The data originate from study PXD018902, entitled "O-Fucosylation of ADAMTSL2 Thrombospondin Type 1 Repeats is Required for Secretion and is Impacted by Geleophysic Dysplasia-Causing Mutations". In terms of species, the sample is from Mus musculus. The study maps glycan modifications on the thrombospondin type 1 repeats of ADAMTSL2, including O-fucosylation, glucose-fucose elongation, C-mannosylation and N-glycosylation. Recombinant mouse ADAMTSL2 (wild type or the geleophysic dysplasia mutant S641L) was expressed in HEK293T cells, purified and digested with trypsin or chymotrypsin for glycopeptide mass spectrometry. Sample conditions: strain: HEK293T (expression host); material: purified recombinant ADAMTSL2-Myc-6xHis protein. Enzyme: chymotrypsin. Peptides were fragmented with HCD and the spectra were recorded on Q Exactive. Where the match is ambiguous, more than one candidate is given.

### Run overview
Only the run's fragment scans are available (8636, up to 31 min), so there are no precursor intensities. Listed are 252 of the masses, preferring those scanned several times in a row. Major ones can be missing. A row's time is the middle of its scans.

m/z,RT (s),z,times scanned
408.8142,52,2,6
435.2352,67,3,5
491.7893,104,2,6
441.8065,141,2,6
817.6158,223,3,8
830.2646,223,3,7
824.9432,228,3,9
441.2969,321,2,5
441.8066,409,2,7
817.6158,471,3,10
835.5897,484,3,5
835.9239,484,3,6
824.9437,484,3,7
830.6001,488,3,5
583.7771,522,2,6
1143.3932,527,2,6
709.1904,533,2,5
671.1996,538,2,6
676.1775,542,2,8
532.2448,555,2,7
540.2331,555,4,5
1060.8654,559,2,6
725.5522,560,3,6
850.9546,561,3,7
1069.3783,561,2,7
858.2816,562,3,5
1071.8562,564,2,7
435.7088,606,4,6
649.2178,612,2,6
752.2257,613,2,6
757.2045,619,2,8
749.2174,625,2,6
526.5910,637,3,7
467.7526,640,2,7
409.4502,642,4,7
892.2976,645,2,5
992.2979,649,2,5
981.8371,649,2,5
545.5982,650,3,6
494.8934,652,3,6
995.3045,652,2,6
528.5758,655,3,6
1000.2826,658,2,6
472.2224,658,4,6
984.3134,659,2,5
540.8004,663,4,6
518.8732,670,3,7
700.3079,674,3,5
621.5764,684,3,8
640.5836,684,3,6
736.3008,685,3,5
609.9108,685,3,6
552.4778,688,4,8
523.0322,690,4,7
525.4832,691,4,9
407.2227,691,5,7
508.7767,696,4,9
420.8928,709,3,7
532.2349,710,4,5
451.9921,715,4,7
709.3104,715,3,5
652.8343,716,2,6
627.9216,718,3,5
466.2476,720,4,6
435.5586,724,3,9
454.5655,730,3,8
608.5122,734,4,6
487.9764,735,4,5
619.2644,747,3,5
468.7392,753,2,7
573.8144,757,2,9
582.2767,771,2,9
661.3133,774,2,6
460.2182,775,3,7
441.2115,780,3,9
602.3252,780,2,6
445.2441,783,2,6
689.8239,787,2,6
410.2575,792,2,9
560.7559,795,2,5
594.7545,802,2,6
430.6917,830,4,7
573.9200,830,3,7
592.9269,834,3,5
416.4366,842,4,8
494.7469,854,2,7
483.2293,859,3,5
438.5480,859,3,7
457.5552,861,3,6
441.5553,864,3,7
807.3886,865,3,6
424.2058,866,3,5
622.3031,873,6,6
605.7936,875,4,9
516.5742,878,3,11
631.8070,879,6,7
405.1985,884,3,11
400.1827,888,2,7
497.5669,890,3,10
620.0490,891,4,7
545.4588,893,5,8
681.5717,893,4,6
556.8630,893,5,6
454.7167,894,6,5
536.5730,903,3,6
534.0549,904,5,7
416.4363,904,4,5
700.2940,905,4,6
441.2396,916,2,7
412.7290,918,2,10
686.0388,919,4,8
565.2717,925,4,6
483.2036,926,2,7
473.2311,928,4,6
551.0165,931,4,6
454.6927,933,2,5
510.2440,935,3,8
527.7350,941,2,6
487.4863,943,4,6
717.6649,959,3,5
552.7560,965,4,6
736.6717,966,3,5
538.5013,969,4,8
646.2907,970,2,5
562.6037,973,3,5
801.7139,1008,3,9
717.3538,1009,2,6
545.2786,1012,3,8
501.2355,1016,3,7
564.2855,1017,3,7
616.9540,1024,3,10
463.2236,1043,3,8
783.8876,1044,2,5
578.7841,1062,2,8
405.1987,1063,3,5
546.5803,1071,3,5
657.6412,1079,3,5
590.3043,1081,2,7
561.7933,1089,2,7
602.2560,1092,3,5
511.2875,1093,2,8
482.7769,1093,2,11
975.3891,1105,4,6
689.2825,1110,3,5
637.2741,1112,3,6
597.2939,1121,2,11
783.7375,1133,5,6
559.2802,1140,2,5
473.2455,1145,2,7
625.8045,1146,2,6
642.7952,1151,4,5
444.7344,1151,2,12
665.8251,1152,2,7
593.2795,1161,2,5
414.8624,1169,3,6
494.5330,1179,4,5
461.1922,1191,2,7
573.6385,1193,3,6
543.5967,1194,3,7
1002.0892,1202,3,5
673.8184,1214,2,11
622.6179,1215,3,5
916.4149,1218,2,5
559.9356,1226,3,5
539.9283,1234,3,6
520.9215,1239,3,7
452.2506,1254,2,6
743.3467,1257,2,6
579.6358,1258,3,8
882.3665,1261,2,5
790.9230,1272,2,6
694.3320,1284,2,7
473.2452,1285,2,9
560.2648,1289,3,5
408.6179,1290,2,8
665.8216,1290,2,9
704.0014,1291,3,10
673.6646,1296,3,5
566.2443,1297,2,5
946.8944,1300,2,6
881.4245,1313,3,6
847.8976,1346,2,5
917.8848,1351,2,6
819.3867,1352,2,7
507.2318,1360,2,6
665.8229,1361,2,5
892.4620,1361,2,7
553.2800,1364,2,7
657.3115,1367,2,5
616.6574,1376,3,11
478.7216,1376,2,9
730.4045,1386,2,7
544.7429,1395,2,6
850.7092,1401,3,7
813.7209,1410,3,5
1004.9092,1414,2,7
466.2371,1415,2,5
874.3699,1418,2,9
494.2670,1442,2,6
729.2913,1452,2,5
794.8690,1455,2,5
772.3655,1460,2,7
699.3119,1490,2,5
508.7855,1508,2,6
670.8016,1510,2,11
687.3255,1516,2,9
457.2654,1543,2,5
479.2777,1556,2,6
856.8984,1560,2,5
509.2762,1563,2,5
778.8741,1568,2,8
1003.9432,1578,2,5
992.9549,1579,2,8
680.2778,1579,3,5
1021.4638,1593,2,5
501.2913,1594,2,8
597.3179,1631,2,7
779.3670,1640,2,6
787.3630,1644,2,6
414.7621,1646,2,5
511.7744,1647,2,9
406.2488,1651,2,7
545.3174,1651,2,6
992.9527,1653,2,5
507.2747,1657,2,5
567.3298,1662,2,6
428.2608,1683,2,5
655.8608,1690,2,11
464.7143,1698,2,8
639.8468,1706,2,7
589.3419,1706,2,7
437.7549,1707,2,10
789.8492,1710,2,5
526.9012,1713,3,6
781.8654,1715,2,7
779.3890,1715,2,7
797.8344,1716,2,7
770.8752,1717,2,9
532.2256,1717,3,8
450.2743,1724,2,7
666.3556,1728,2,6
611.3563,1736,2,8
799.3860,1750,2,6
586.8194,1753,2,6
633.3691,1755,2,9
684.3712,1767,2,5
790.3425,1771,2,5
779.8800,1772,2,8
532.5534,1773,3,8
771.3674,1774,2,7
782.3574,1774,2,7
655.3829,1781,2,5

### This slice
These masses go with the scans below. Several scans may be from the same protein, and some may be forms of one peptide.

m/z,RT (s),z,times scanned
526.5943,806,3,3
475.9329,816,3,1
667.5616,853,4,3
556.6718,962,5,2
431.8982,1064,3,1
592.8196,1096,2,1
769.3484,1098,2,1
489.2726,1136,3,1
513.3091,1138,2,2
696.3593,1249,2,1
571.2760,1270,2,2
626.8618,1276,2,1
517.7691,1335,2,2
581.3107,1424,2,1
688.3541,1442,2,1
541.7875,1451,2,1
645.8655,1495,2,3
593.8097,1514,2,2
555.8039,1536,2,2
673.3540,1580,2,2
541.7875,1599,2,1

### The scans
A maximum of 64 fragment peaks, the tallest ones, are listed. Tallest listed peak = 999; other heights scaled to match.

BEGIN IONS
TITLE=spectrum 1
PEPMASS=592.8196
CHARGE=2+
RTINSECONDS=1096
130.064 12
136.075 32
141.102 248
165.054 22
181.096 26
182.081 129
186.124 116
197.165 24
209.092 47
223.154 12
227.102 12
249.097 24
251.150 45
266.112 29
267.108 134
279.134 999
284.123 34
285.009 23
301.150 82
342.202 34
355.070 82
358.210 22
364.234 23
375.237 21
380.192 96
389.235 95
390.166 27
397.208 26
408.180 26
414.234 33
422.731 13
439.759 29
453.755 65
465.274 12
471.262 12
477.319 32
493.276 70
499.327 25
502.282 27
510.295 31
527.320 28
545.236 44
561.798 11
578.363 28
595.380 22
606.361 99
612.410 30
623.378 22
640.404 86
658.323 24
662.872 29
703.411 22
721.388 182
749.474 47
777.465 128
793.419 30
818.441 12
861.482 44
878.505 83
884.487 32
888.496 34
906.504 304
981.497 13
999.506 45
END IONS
Hits:
1. K(+57.02)DLLLHEPY, 55%
2. (+57.02)-KDLLLHEPY, 35%
Explained peaks, assuming the first:
| m/z | ion |
|---|---|
| 136.075 | Imm-Y |
| 182.081 | y1 |
| 209.092 | internal EP-H2O |
| 223.154 | internal LH-CO |
| 227.102 | internal EP |
| 249.097 | internal HE-H2O |
| 251.150 | internal LH |
| 267.108 | internal HE |
| 279.134 | y2 |
| 284.123 | b2-NH3 |
| 301.150 | b2 |
| 342.202 | internal DLL |
| 364.234 | internal LLH |
| 380.192 | internal LHE |
| 389.235 | b6++ |
| 390.166 | y3-H2O |
| 397.208 | b3-NH3 |
| 408.180 | y3 |
| 414.234 | b3 |
| 453.755 | b7++ |
| 477.319 | internal LLLH |
| 493.276 | b8-H2O++ |
| 499.327 | a4 |
| 502.282 | b8++ |
| 510.295 | b4-NH3 |
| 527.320 | b4 |
| 545.236 | y4 |
| 612.410 | a5 |
| 623.378 | b5-NH3 |
| 640.404 | b5 |
| 658.323 | y5 |
| 777.465 | b6 |
| 878.505 | a7 |
| 884.487 | y7 |
| 888.496 | b7-H2O |
| 906.504 | b7 |
| 981.497 | y8-H2O |
| 999.506 | y8 |

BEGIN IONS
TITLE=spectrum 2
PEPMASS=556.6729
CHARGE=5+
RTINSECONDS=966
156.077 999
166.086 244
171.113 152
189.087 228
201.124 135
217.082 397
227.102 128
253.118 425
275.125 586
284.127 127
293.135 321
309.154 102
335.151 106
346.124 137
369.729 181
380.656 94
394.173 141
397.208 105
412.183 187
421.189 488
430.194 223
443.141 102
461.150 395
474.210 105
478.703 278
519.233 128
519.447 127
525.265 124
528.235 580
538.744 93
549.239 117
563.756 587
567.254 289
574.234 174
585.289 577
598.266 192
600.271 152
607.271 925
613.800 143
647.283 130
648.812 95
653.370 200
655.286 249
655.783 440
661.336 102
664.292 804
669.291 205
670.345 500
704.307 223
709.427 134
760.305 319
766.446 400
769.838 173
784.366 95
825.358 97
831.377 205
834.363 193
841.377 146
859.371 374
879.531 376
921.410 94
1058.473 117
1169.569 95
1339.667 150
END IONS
Hits:
1. LSEPMFVDAHVIPDGTDPNDAKVYF as its M+2 isotope, 30%
Protein: Semaphorin-3C (Sema3c, Q62181), if the peptide is right
Explained peaks:
| m/z | ion |
|---|---|
| 166.086 | y1 |
| 201.124 | b2 |
| 585.289 | y10++ |
| 613.800 | b11++ |
| 661.336 | b12-H2O++ |
| 670.345 | b12++ |
| 784.366 | y21+++ |
| 1169.569 | y10 |
| 1339.667 | b12 |

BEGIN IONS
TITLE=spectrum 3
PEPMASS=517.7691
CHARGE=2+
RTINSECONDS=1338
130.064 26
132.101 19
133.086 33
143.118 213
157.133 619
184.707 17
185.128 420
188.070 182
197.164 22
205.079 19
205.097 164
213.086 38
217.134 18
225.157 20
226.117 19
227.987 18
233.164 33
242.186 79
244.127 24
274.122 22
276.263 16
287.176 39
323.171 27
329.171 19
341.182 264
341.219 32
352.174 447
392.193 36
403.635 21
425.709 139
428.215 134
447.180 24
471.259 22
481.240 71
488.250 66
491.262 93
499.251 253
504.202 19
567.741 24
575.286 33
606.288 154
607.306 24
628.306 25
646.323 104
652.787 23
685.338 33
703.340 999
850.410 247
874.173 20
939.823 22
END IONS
Hits:
1. ALFPDKSAW, 99%
Protein: Neuroblastoma suppressor of tumorigenicity 1 (Nbl1, Q61477)
Explained peaks:
| m/z | ion |
|---|---|
| 157.133 | a2 |
| 185.128 | b2 |
| 205.097 | y1 |
| 213.086 | internal PD |
| 244.127 | internal DK |
| 341.182 | internal PDK |
| 352.174 | y6++ |
| 425.709 | y7++ |
| 428.215 | internal PDKS |
| 488.250 | internal FPDK |
| 491.262 | y4 |
| 499.251 | internal PDKSA |
| 606.288 | y5 |
| 703.340 | y6 |
| 850.410 | y7 |

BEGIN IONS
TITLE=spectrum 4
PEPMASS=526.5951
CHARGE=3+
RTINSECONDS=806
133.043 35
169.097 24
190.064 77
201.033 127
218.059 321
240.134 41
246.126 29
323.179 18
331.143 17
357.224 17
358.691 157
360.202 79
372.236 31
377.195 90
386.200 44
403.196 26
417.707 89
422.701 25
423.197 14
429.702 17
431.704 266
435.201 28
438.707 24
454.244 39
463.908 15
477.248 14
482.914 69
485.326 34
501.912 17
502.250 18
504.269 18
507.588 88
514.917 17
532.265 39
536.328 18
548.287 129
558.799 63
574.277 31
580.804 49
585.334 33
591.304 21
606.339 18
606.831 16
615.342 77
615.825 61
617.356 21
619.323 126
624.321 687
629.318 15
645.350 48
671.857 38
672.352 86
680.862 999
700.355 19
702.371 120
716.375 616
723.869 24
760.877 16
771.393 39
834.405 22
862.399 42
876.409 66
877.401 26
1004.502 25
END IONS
Hits:
1. GC(+57.02)ISRKC(+57.02)PAIREM, 99%
Explained peaks:
| m/z | ion |
|---|---|
| 133.043 | Imm-C(cam) |
| 169.097 | internal PA |
| 190.064 | a2 |
| 218.059 | b2 |
| 331.143 | b3 |
| 357.224 | internal ISR |
| 358.691 | y6++ |
| 372.236 | internal SRK |
| 422.701 | b7-H2O++ |
| 429.702 | y7-H2O++ |
| 431.704 | b7++ |
| 435.201 | y3 |
| 438.707 | y7++ |
| 454.244 | y11+++ |
| 507.588 | y12+++ |
| 532.265 | internal SRKC(+57.02) |
| 548.287 | y4 |
| 574.277 | b5 |
| 580.804 | y9++ |
| 619.323 | y5 |
| 624.321 | y10++ |
| 671.857 | y11-H2O++ |
| 672.352 | y11-NH3++ |
| 680.862 | y11++ |
| 702.371 | b6 |
| 716.375 | y6 |
| 760.877 | y12++ |
| 834.405 | a7 |
| 862.399 | b7 |
| 876.409 | y7 |
| 1004.502 | y8 |

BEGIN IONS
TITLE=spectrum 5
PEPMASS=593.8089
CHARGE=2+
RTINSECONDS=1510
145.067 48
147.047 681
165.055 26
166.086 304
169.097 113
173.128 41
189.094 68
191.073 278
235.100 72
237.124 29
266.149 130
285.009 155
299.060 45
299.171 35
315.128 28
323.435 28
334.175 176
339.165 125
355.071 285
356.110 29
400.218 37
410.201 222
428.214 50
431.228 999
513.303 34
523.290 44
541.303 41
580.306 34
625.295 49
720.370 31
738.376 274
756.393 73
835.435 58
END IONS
Hits:
1. EGIGAIGGTPPAF, 99%
Protein: Non-POU domain-containing octamer-binding protein (Nono, Q99K48)
Explained peaks:
| m/z | ion |
|---|---|
| 166.086 | y1 |
| 169.097 | internal PA |
| 237.124 | y2 |
| 266.149 | internal PPA |
| 299.171 | internal GIGA |
| 334.175 | y3 |
| 339.165 | b4-H2O |
| 400.218 | a5 |
| 410.201 | b5-H2O |
| 428.214 | b5 |
| 431.228 | y4 |
| 513.303 | a6 |
| 523.290 | b6-H2O |
| 541.303 | b6 |
| 580.306 | b7-H2O |
| 738.376 | b9-H2O |
| 756.393 | b9 |
| 835.435 | b10-H2O |

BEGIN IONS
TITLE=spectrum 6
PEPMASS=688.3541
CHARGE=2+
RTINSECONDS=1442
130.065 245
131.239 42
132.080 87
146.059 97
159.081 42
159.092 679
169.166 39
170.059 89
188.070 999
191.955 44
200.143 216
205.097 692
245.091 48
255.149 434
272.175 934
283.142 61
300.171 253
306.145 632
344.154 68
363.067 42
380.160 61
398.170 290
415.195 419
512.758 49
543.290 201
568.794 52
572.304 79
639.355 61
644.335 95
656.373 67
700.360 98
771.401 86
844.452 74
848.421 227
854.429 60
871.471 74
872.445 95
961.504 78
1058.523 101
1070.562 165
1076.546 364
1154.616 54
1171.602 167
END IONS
Hits:
1. WLDLKSGAQATW, 99%
Explained peaks:
| m/z | ion |
|---|---|
| 159.092 | Imm-W |
| 205.097 | y1 |
| 272.175 | a2 |
| 300.171 | b2 |
| 306.145 | y2 |
| 344.154 | internal SGAQ |
| 415.195 | b3 |
| 639.355 | b5-NH3 |
| 656.373 | b5 |
| 848.421 | y8 |
| 854.429 | b8-NH3 |
| 871.471 | b8 |
| 961.504 | y9 |
| 1058.523 | y10-H2O |
| 1070.562 | b10 |
| 1076.546 | y10 |
| 1171.602 | b11 |

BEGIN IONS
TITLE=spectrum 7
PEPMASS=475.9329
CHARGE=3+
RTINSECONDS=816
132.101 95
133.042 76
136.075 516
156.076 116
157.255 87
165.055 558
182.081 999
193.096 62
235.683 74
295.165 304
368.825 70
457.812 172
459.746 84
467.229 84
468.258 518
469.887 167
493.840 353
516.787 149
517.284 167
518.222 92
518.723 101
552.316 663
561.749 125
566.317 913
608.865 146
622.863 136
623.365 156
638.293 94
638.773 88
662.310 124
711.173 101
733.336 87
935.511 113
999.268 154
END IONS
Hits:
1. KVVEHRADPVLY, 90%
Protein: Exostosin-2 (Ext2, P70428)
Explained peaks:
| m/z | ion |
|---|---|
| 136.075 | Imm-Y |
| 182.081 | y1 |
| 295.165 | y2 |
| 459.746 | b8-NH3++ |
| 468.258 | b8++ |
| 516.787 | b9++ |
| 517.284 | b9++ isotope |
| 566.317 | b10++ |
| 622.863 | b11++ |
| 623.365 | b11++ isotope |
| 935.511 | b8 |

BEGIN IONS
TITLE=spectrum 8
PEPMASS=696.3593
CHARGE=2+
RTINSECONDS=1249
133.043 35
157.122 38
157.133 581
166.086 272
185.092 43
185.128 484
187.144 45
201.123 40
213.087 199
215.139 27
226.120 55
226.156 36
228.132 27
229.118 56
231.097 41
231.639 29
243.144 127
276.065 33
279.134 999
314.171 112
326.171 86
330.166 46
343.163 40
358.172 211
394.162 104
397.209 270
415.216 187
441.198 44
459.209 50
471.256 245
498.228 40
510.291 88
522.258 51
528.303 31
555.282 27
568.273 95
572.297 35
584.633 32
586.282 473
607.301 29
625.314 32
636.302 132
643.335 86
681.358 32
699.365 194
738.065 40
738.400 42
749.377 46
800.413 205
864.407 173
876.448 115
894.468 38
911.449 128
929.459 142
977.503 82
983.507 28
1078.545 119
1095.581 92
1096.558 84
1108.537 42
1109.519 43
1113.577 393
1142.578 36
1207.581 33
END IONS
Hits:
1. ALETIDINKDPY, 99%
Protein: Splicing factor 3A subunit 2 (Sf3a2, Q62203)
Explained peaks:
| m/z | ion |
|---|---|
| 157.133 | a2 |
| 185.092 | internal DP-CO |
| 185.128 | b2 |
| 187.144 | internal TI-CO |
| 201.123 | internal ID-CO |
| 213.087 | internal DP |
| 215.139 | internal TI |
| 228.132 | internal IN |
| 229.118 | internal ID |
| 231.097 | internal ET |
| 243.144 | internal NK |
| 279.134 | y2 |
| 314.171 | b3 |
| 330.166 | internal TID |
| 343.163 | internal DIN |
| 358.172 | internal NKD |
| 394.162 | y3 |
| 397.209 | b4-H2O |
| 415.216 | b4 |
| 459.209 | internal ETID |
| 471.256 | internal DINK |
| 510.291 | b5-H2O |
| 522.258 | y4 |
| 528.303 | b5 |
| 625.314 | b6-H2O |
| 636.302 | y5 |
| 643.335 | b6 |
| 738.400 | b7-H2O |
| 749.377 | y6 |
| 864.407 | y7 |
| 977.503 | y8 |
| 1078.545 | y9 |
| 1095.581 | b10-H2O |
| 1096.558 | b10-NH3 |
| 1113.577 | b10 |
| 1207.581 | y10 |

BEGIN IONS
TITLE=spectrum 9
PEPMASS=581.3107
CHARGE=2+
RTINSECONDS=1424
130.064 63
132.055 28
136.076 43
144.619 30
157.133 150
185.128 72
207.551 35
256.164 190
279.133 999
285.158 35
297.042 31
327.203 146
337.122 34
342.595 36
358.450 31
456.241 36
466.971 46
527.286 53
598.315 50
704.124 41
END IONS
Hits:
1. AIAALAEAATPY, 90%
Protein: Splicing factor 3B subunit 1 (Sf3b1, Q99NB9)
Explained peaks:
| m/z | ion |
|---|---|
| 136.076 | Imm-Y |
| 157.133 | a2 |
| 185.128 | b2 |
| 256.164 | b3 |
| 279.133 | y2 |
| 327.203 | b4 |

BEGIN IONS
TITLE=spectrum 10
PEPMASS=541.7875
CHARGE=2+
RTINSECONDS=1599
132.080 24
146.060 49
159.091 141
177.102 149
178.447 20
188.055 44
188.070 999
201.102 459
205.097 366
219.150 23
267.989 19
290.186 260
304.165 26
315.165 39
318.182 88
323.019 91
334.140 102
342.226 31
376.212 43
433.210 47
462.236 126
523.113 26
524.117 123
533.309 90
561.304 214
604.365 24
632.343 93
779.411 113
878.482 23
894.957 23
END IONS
Hits:
1. FGFVIQSVW, 99%
Protein: TLC domain-containing protein 4 (Tlcd4, Q8CGF5)
Explained peaks:
| m/z | ion |
|---|---|
| 159.091 | Imm-W |
| 177.102 | a2 |
| 205.097 | b2 |
| 304.165 | y2 |
| 315.165 | internal QSV |
| 632.343 | y5 |
| 779.411 | b7 |
| 878.482 | b8 |

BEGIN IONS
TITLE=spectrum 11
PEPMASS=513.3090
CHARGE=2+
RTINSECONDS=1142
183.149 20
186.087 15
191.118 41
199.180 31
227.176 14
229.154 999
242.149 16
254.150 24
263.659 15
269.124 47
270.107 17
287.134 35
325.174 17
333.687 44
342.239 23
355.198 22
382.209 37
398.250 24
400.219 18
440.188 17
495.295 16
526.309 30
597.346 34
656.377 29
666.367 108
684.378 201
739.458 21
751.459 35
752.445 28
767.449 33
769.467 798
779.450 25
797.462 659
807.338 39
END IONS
Hits:
1. GLRAQGTLPL, 90%
Protein: Isoform TAC of Ectodysplasin-A (Eda, O54693-5)
Explained peaks:
| m/z | ion |
|---|---|
| 186.087 | internal QG |
| 229.154 | y2 |
| 263.659 | b5++ |
| 269.124 | internal QGT-H2O |
| 287.134 | internal QGT |
| 333.687 | b7-H2O++ |
| 342.239 | y3 |
| 398.250 | b4 |
| 400.219 | internal QGTL |
| 526.309 | b5 |
| 666.367 | b7-H2O |
| 684.378 | b7 |
| 769.467 | a8 |
| 779.450 | b8-H2O |
| 797.462 | b8 |

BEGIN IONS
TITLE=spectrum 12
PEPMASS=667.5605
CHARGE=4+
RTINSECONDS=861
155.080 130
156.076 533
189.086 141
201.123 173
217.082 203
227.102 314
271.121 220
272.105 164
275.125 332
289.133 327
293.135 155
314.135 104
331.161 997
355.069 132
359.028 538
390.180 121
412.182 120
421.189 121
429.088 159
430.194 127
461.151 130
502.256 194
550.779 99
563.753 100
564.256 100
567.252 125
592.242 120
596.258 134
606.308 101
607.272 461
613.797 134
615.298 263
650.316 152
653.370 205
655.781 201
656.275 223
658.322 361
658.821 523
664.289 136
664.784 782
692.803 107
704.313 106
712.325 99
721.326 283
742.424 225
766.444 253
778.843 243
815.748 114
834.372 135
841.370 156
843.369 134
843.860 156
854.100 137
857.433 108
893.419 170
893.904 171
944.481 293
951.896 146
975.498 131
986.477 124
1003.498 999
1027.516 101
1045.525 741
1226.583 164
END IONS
Hits: no confident match

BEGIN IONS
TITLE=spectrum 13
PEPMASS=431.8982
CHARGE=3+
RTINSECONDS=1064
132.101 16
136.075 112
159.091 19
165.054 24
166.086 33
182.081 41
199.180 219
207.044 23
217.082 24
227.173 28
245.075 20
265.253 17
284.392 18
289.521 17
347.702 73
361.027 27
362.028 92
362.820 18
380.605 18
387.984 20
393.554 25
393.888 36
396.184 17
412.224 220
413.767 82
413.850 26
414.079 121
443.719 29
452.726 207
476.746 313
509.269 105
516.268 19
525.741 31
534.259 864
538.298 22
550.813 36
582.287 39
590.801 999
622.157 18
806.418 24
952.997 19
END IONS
Hits:
1. LLDEERSRLY, 99%
Protein: Semaphorin-3A (Sema3a, O08665)
Explained peaks:
| m/z | ion |
|---|---|
| 136.075 | Imm-Y |
| 182.081 | y1 |
| 199.180 | a2 |
| 217.082 | internal DE-CO |
| 227.173 | b2 |
| 245.075 | internal DE |
| 347.702 | y5++ |
| 412.224 | y6++ |
| 476.746 | y7++ |
| 525.741 | y8-NH3++ |
| 534.259 | y8++ |
| 538.298 | y4 |
| 590.801 | y9++ |
| 806.418 | y6-NH3 |

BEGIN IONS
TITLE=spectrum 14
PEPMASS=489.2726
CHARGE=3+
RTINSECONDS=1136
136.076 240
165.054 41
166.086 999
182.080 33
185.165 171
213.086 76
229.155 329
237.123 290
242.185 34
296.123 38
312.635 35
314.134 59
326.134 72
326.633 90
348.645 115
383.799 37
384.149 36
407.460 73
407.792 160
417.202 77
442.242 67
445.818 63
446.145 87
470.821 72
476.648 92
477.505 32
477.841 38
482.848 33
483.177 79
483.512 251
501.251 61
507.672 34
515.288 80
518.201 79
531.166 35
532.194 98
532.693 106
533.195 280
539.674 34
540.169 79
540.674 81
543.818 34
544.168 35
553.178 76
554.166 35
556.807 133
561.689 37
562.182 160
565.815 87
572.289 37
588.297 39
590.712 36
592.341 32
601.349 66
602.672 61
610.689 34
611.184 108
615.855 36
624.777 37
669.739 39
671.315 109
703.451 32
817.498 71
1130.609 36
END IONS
Hits:
1. IKKIGYNPDTVAF, 99%
Protein: Elongation factor 1-alpha 1 (Eef1a1, P10126)
Explained peaks:
| m/z | ion |
|---|---|
| 136.076 | Imm-Y |
| 166.086 | y1 |
| 237.123 | y2 |
| 242.185 | b2 |
| 296.123 | internal PDT-H2O |
| 314.134 | internal PDT |
| 515.288 | b9++ |
| 556.807 | b10-H2O++ |
| 565.815 | b10++ |
| 703.451 | b6 |
| 817.498 | b7 |
| 1130.609 | b10 |

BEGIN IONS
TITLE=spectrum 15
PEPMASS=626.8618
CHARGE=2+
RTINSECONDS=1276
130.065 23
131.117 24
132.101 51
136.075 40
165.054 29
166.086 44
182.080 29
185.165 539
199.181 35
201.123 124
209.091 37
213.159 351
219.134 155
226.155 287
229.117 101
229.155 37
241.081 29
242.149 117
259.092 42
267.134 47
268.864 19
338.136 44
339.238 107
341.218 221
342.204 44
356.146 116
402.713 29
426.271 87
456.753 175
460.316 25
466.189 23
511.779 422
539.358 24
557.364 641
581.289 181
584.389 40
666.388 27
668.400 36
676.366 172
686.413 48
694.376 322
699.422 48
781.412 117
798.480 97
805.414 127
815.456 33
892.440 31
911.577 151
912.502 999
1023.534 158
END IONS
Hits:
1. VLQPEEPKISL, 99%
Explained peaks:
| m/z | ion |
|---|---|
| 132.101 | y1 |
| 185.165 | a2 |
| 201.123 | y2-H2O |
| 213.159 | b2 |
| 219.134 | y2 |
| 226.155 | internal PK |
| 241.081 | internal EE-H2O |
| 242.149 | internal LQ |
| 259.092 | internal EE |
| 338.136 | internal PEE-H2O |
| 339.238 | internal PKI |
| 341.218 | b3 |
| 356.146 | internal PEE |
| 426.271 | internal PKIS |
| 456.753 | y8++ |
| 460.316 | y4 |
| 511.779 | y9-H2O++ |
| 539.358 | y5-H2O |
| 557.364 | y5 |
| 581.289 | internal PEEPK |
| 668.400 | y6-H2O |
| 686.413 | y6 |
| 694.376 | internal PEEPKI |
| 815.456 | y7 |
| 912.502 | y8 |
| 1023.534 | y9-NH3 |

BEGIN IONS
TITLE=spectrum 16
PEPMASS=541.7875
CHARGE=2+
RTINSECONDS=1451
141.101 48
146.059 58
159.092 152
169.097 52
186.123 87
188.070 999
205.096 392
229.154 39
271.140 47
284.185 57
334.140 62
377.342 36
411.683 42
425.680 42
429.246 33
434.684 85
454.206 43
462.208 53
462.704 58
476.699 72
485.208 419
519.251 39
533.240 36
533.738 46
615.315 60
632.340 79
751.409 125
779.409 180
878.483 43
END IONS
Same precursor as scan 10, but 2 min earlier. Recurring here: scan 10's b2, b7, b8 and y5.
Hits:
1. FGFVIQSVW, 99%
Protein: TLC domain-containing protein 4 (Tlcd4, Q8CGF5)
Explained peaks:
| m/z | ion |
|---|---|
| 159.092 | Imm-W |
| 205.096 | b2 |
| 519.251 | y4 |
| 615.315 | y5-NH3 |
| 632.340 | y5 |
| 751.409 | a7 |
| 779.409 | b7 |
| 878.483 | b8 |

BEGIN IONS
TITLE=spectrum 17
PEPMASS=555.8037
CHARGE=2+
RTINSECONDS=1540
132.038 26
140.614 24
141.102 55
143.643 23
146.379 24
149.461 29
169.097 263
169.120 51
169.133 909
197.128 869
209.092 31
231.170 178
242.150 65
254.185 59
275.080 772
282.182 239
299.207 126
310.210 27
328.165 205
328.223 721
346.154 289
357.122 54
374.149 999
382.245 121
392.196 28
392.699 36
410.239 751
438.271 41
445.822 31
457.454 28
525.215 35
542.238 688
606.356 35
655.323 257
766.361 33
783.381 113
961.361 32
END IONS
Hits:
1. GC(+57.02)GVPAIQPVL, 98%
Protein: Chymotrypsinogen B (Ctrb1, Q9CR35)
Explained peaks:
| m/z | ion |
|---|---|
| 141.102 | internal PA-CO |
| 169.097 | internal PA |
| 169.133 | internal VP-CO |
| 197.128 | internal VP |
| 231.170 | y2 |
| 242.150 | internal IQ |
| 275.080 | b3 |
| 282.182 | internal PAI |
| 310.210 | y3-H2O |
| 328.223 | y3 |
| 346.154 | a4 |
| 374.149 | b4 |
| 410.239 | internal PAIQ |
| 438.271 | y4-H2O |
| 542.238 | b6 |
| 606.356 | internal PAIQPV |
| 655.323 | b7 |
| 766.361 | b8-NH3 |
| 783.381 | b8 |

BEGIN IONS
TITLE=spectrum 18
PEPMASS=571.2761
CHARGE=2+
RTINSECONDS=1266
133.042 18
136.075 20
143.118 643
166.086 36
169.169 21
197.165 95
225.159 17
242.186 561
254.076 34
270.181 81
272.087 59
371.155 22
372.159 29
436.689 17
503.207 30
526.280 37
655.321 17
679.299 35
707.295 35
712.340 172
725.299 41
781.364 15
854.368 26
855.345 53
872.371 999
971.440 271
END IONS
Hits:
1. (+57.02)-LVC(+57.02)GERGFF, 85%
Protein: Insulin-1 (Ins1, P01325) (or a close relative)
Explained peaks:
| m/z | ion |
|---|---|
| 133.042 | Imm-C(cam) |
| 143.118 | a1 |
| 166.086 | y1 |
| 242.186 | a2 |
| 270.181 | b2 |
| 436.689 | y7++ |
| 526.280 | y4 |
| 655.321 | y5 |
| 712.340 | y6 |
| 854.368 | y7-H2O |
| 855.345 | y7-NH3 |
| 872.371 | y7 |
| 971.440 | y8 |

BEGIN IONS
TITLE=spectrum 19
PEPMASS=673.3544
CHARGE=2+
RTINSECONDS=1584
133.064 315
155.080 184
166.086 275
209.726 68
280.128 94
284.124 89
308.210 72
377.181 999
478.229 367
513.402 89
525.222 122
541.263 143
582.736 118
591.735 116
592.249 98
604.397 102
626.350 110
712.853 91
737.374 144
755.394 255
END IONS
Hits:
1. ITPADSGLITPGGF, 90%
Protein: Splicing factor 3B subunit 2 (Sf3b2, Q3UJB0)
Explained peaks:
| m/z | ion |
|---|---|
| 155.080 | internal PG |
| 166.086 | y1 |
| 280.128 | y3 |
| 284.124 | internal PAD |
| 377.181 | y4 |
| 478.229 | y5 |
| 541.263 | internal PADSGL |
| 737.374 | b8-H2O |
| 755.394 | b8 |

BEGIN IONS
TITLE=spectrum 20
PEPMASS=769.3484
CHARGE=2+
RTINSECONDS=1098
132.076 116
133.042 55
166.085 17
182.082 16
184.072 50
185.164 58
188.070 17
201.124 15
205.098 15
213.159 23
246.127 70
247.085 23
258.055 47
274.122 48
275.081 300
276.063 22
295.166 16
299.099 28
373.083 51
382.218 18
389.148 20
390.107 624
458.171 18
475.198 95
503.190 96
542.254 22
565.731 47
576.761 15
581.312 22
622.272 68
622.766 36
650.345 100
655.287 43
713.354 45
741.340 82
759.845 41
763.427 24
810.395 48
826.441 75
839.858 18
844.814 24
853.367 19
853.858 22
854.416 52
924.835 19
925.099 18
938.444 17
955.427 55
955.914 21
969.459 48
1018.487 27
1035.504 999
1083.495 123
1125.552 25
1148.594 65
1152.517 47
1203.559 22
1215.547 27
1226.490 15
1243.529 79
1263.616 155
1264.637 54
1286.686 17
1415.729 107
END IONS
Hits:
1. NC(+57.02)DIPQRAQC(+57.02)IY, 99%
Explained peaks:
| m/z | ion |
|---|---|
| 133.042 | Imm-C(cam) |
| 182.082 | y1 |
| 246.127 | internal C(+57.02)I-CO |
| 247.085 | a2 |
| 258.055 | b2-NH3 |
| 274.122 | internal C(+57.02)I |
| 275.081 | b2 |
| 276.063 | internal C(+57.02)D |
| 295.166 | y2 |
| 373.083 | b3-NH3 |
| 382.218 | internal PQR |
| 389.148 | internal C(+57.02)DI |
| 390.107 | b3 |
| 475.198 | a4 |
| 503.190 | b4 |
| 542.254 | b9++ |
| 581.312 | internal PQRAQ |
| 622.272 | b10++ |
| 810.395 | y6 |
| 938.444 | y7 |
| 955.427 | b8 |
| 1018.487 | y8-NH3 |
| 1035.504 | y8 |
| 1083.495 | b9 |
| 1148.594 | y9 |
| 1226.490 | b10-NH3 |
| 1243.529 | b10 |
| 1263.616 | y10 |

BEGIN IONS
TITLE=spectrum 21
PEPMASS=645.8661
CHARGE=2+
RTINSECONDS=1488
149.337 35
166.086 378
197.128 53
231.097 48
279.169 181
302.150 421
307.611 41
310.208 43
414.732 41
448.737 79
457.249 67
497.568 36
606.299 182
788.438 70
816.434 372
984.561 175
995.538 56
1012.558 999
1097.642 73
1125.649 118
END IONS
Hits:
1. NSLGPHPIPVIF, 90%
Explained peaks:
| m/z | ion |
|---|---|
| 166.086 | y1 |
| 197.128 | internal PV |
| 279.169 | y2 |
| 448.737 | b9-NH3++ |
| 457.249 | b9++ |
| 606.299 | b6 |
| 788.438 | a8 |
| 816.434 | b8 |
| 984.561 | a10 |
| 995.538 | b10-NH3 |
| 1012.558 | b10 |
| 1097.642 | a11 |
| 1125.649 | b11 |

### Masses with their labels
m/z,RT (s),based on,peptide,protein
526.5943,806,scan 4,GC(+57.02)ISRKC(+57.02)PAIREM,-
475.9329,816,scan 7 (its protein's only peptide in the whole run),KVVEHRADPVLY,Ext2 (rests on one peptide)
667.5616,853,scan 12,unlabelled,-
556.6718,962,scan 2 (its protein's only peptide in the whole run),LSEPMFVDAHVIPDGTDPNDAKVYF as its M+2 isotope (only a guess),"Sema3c, if the peptide is right (rests on one peptide)"
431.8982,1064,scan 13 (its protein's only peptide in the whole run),LLDEERSRLY,Sema3a (rests on one peptide)
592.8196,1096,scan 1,K(+57.02)DLLLHEPY (site uncertain),-
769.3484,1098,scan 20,NC(+57.02)DIPQRAQC(+57.02)IY,-
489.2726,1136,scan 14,IKKIGYNPDTVAF,Eef1a1
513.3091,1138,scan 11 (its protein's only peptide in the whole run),GLRAQGTLPL,Eda (rests on one peptide)
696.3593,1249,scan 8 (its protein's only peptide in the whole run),ALETIDINKDPY,Sf3a2 (rests on one peptide)
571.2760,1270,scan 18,(+57.02)-LVC(+57.02)GERGFF,Ins1 (or a close relative)
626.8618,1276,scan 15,VLQPEEPKISL,-
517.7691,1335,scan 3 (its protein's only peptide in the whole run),ALFPDKSAW,Nbl1 (rests on one peptide)
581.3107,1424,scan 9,AIAALAEAATPY,Sf3b1
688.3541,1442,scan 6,WLDLKSGAQATW,-
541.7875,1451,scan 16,FGFVIQSVW,Tlcd4
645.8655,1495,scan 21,NSLGPHPIPVIF,-
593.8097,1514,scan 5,EGIGAIGGTPPAF,Nono
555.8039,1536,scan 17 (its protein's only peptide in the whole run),GC(+57.02)GVPAIQPVL,Ctrb1 (rests on one peptide)
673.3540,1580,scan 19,ITPADSGLITPGGF,Sf3b2
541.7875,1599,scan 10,FGFVIQSVW,Tlcd4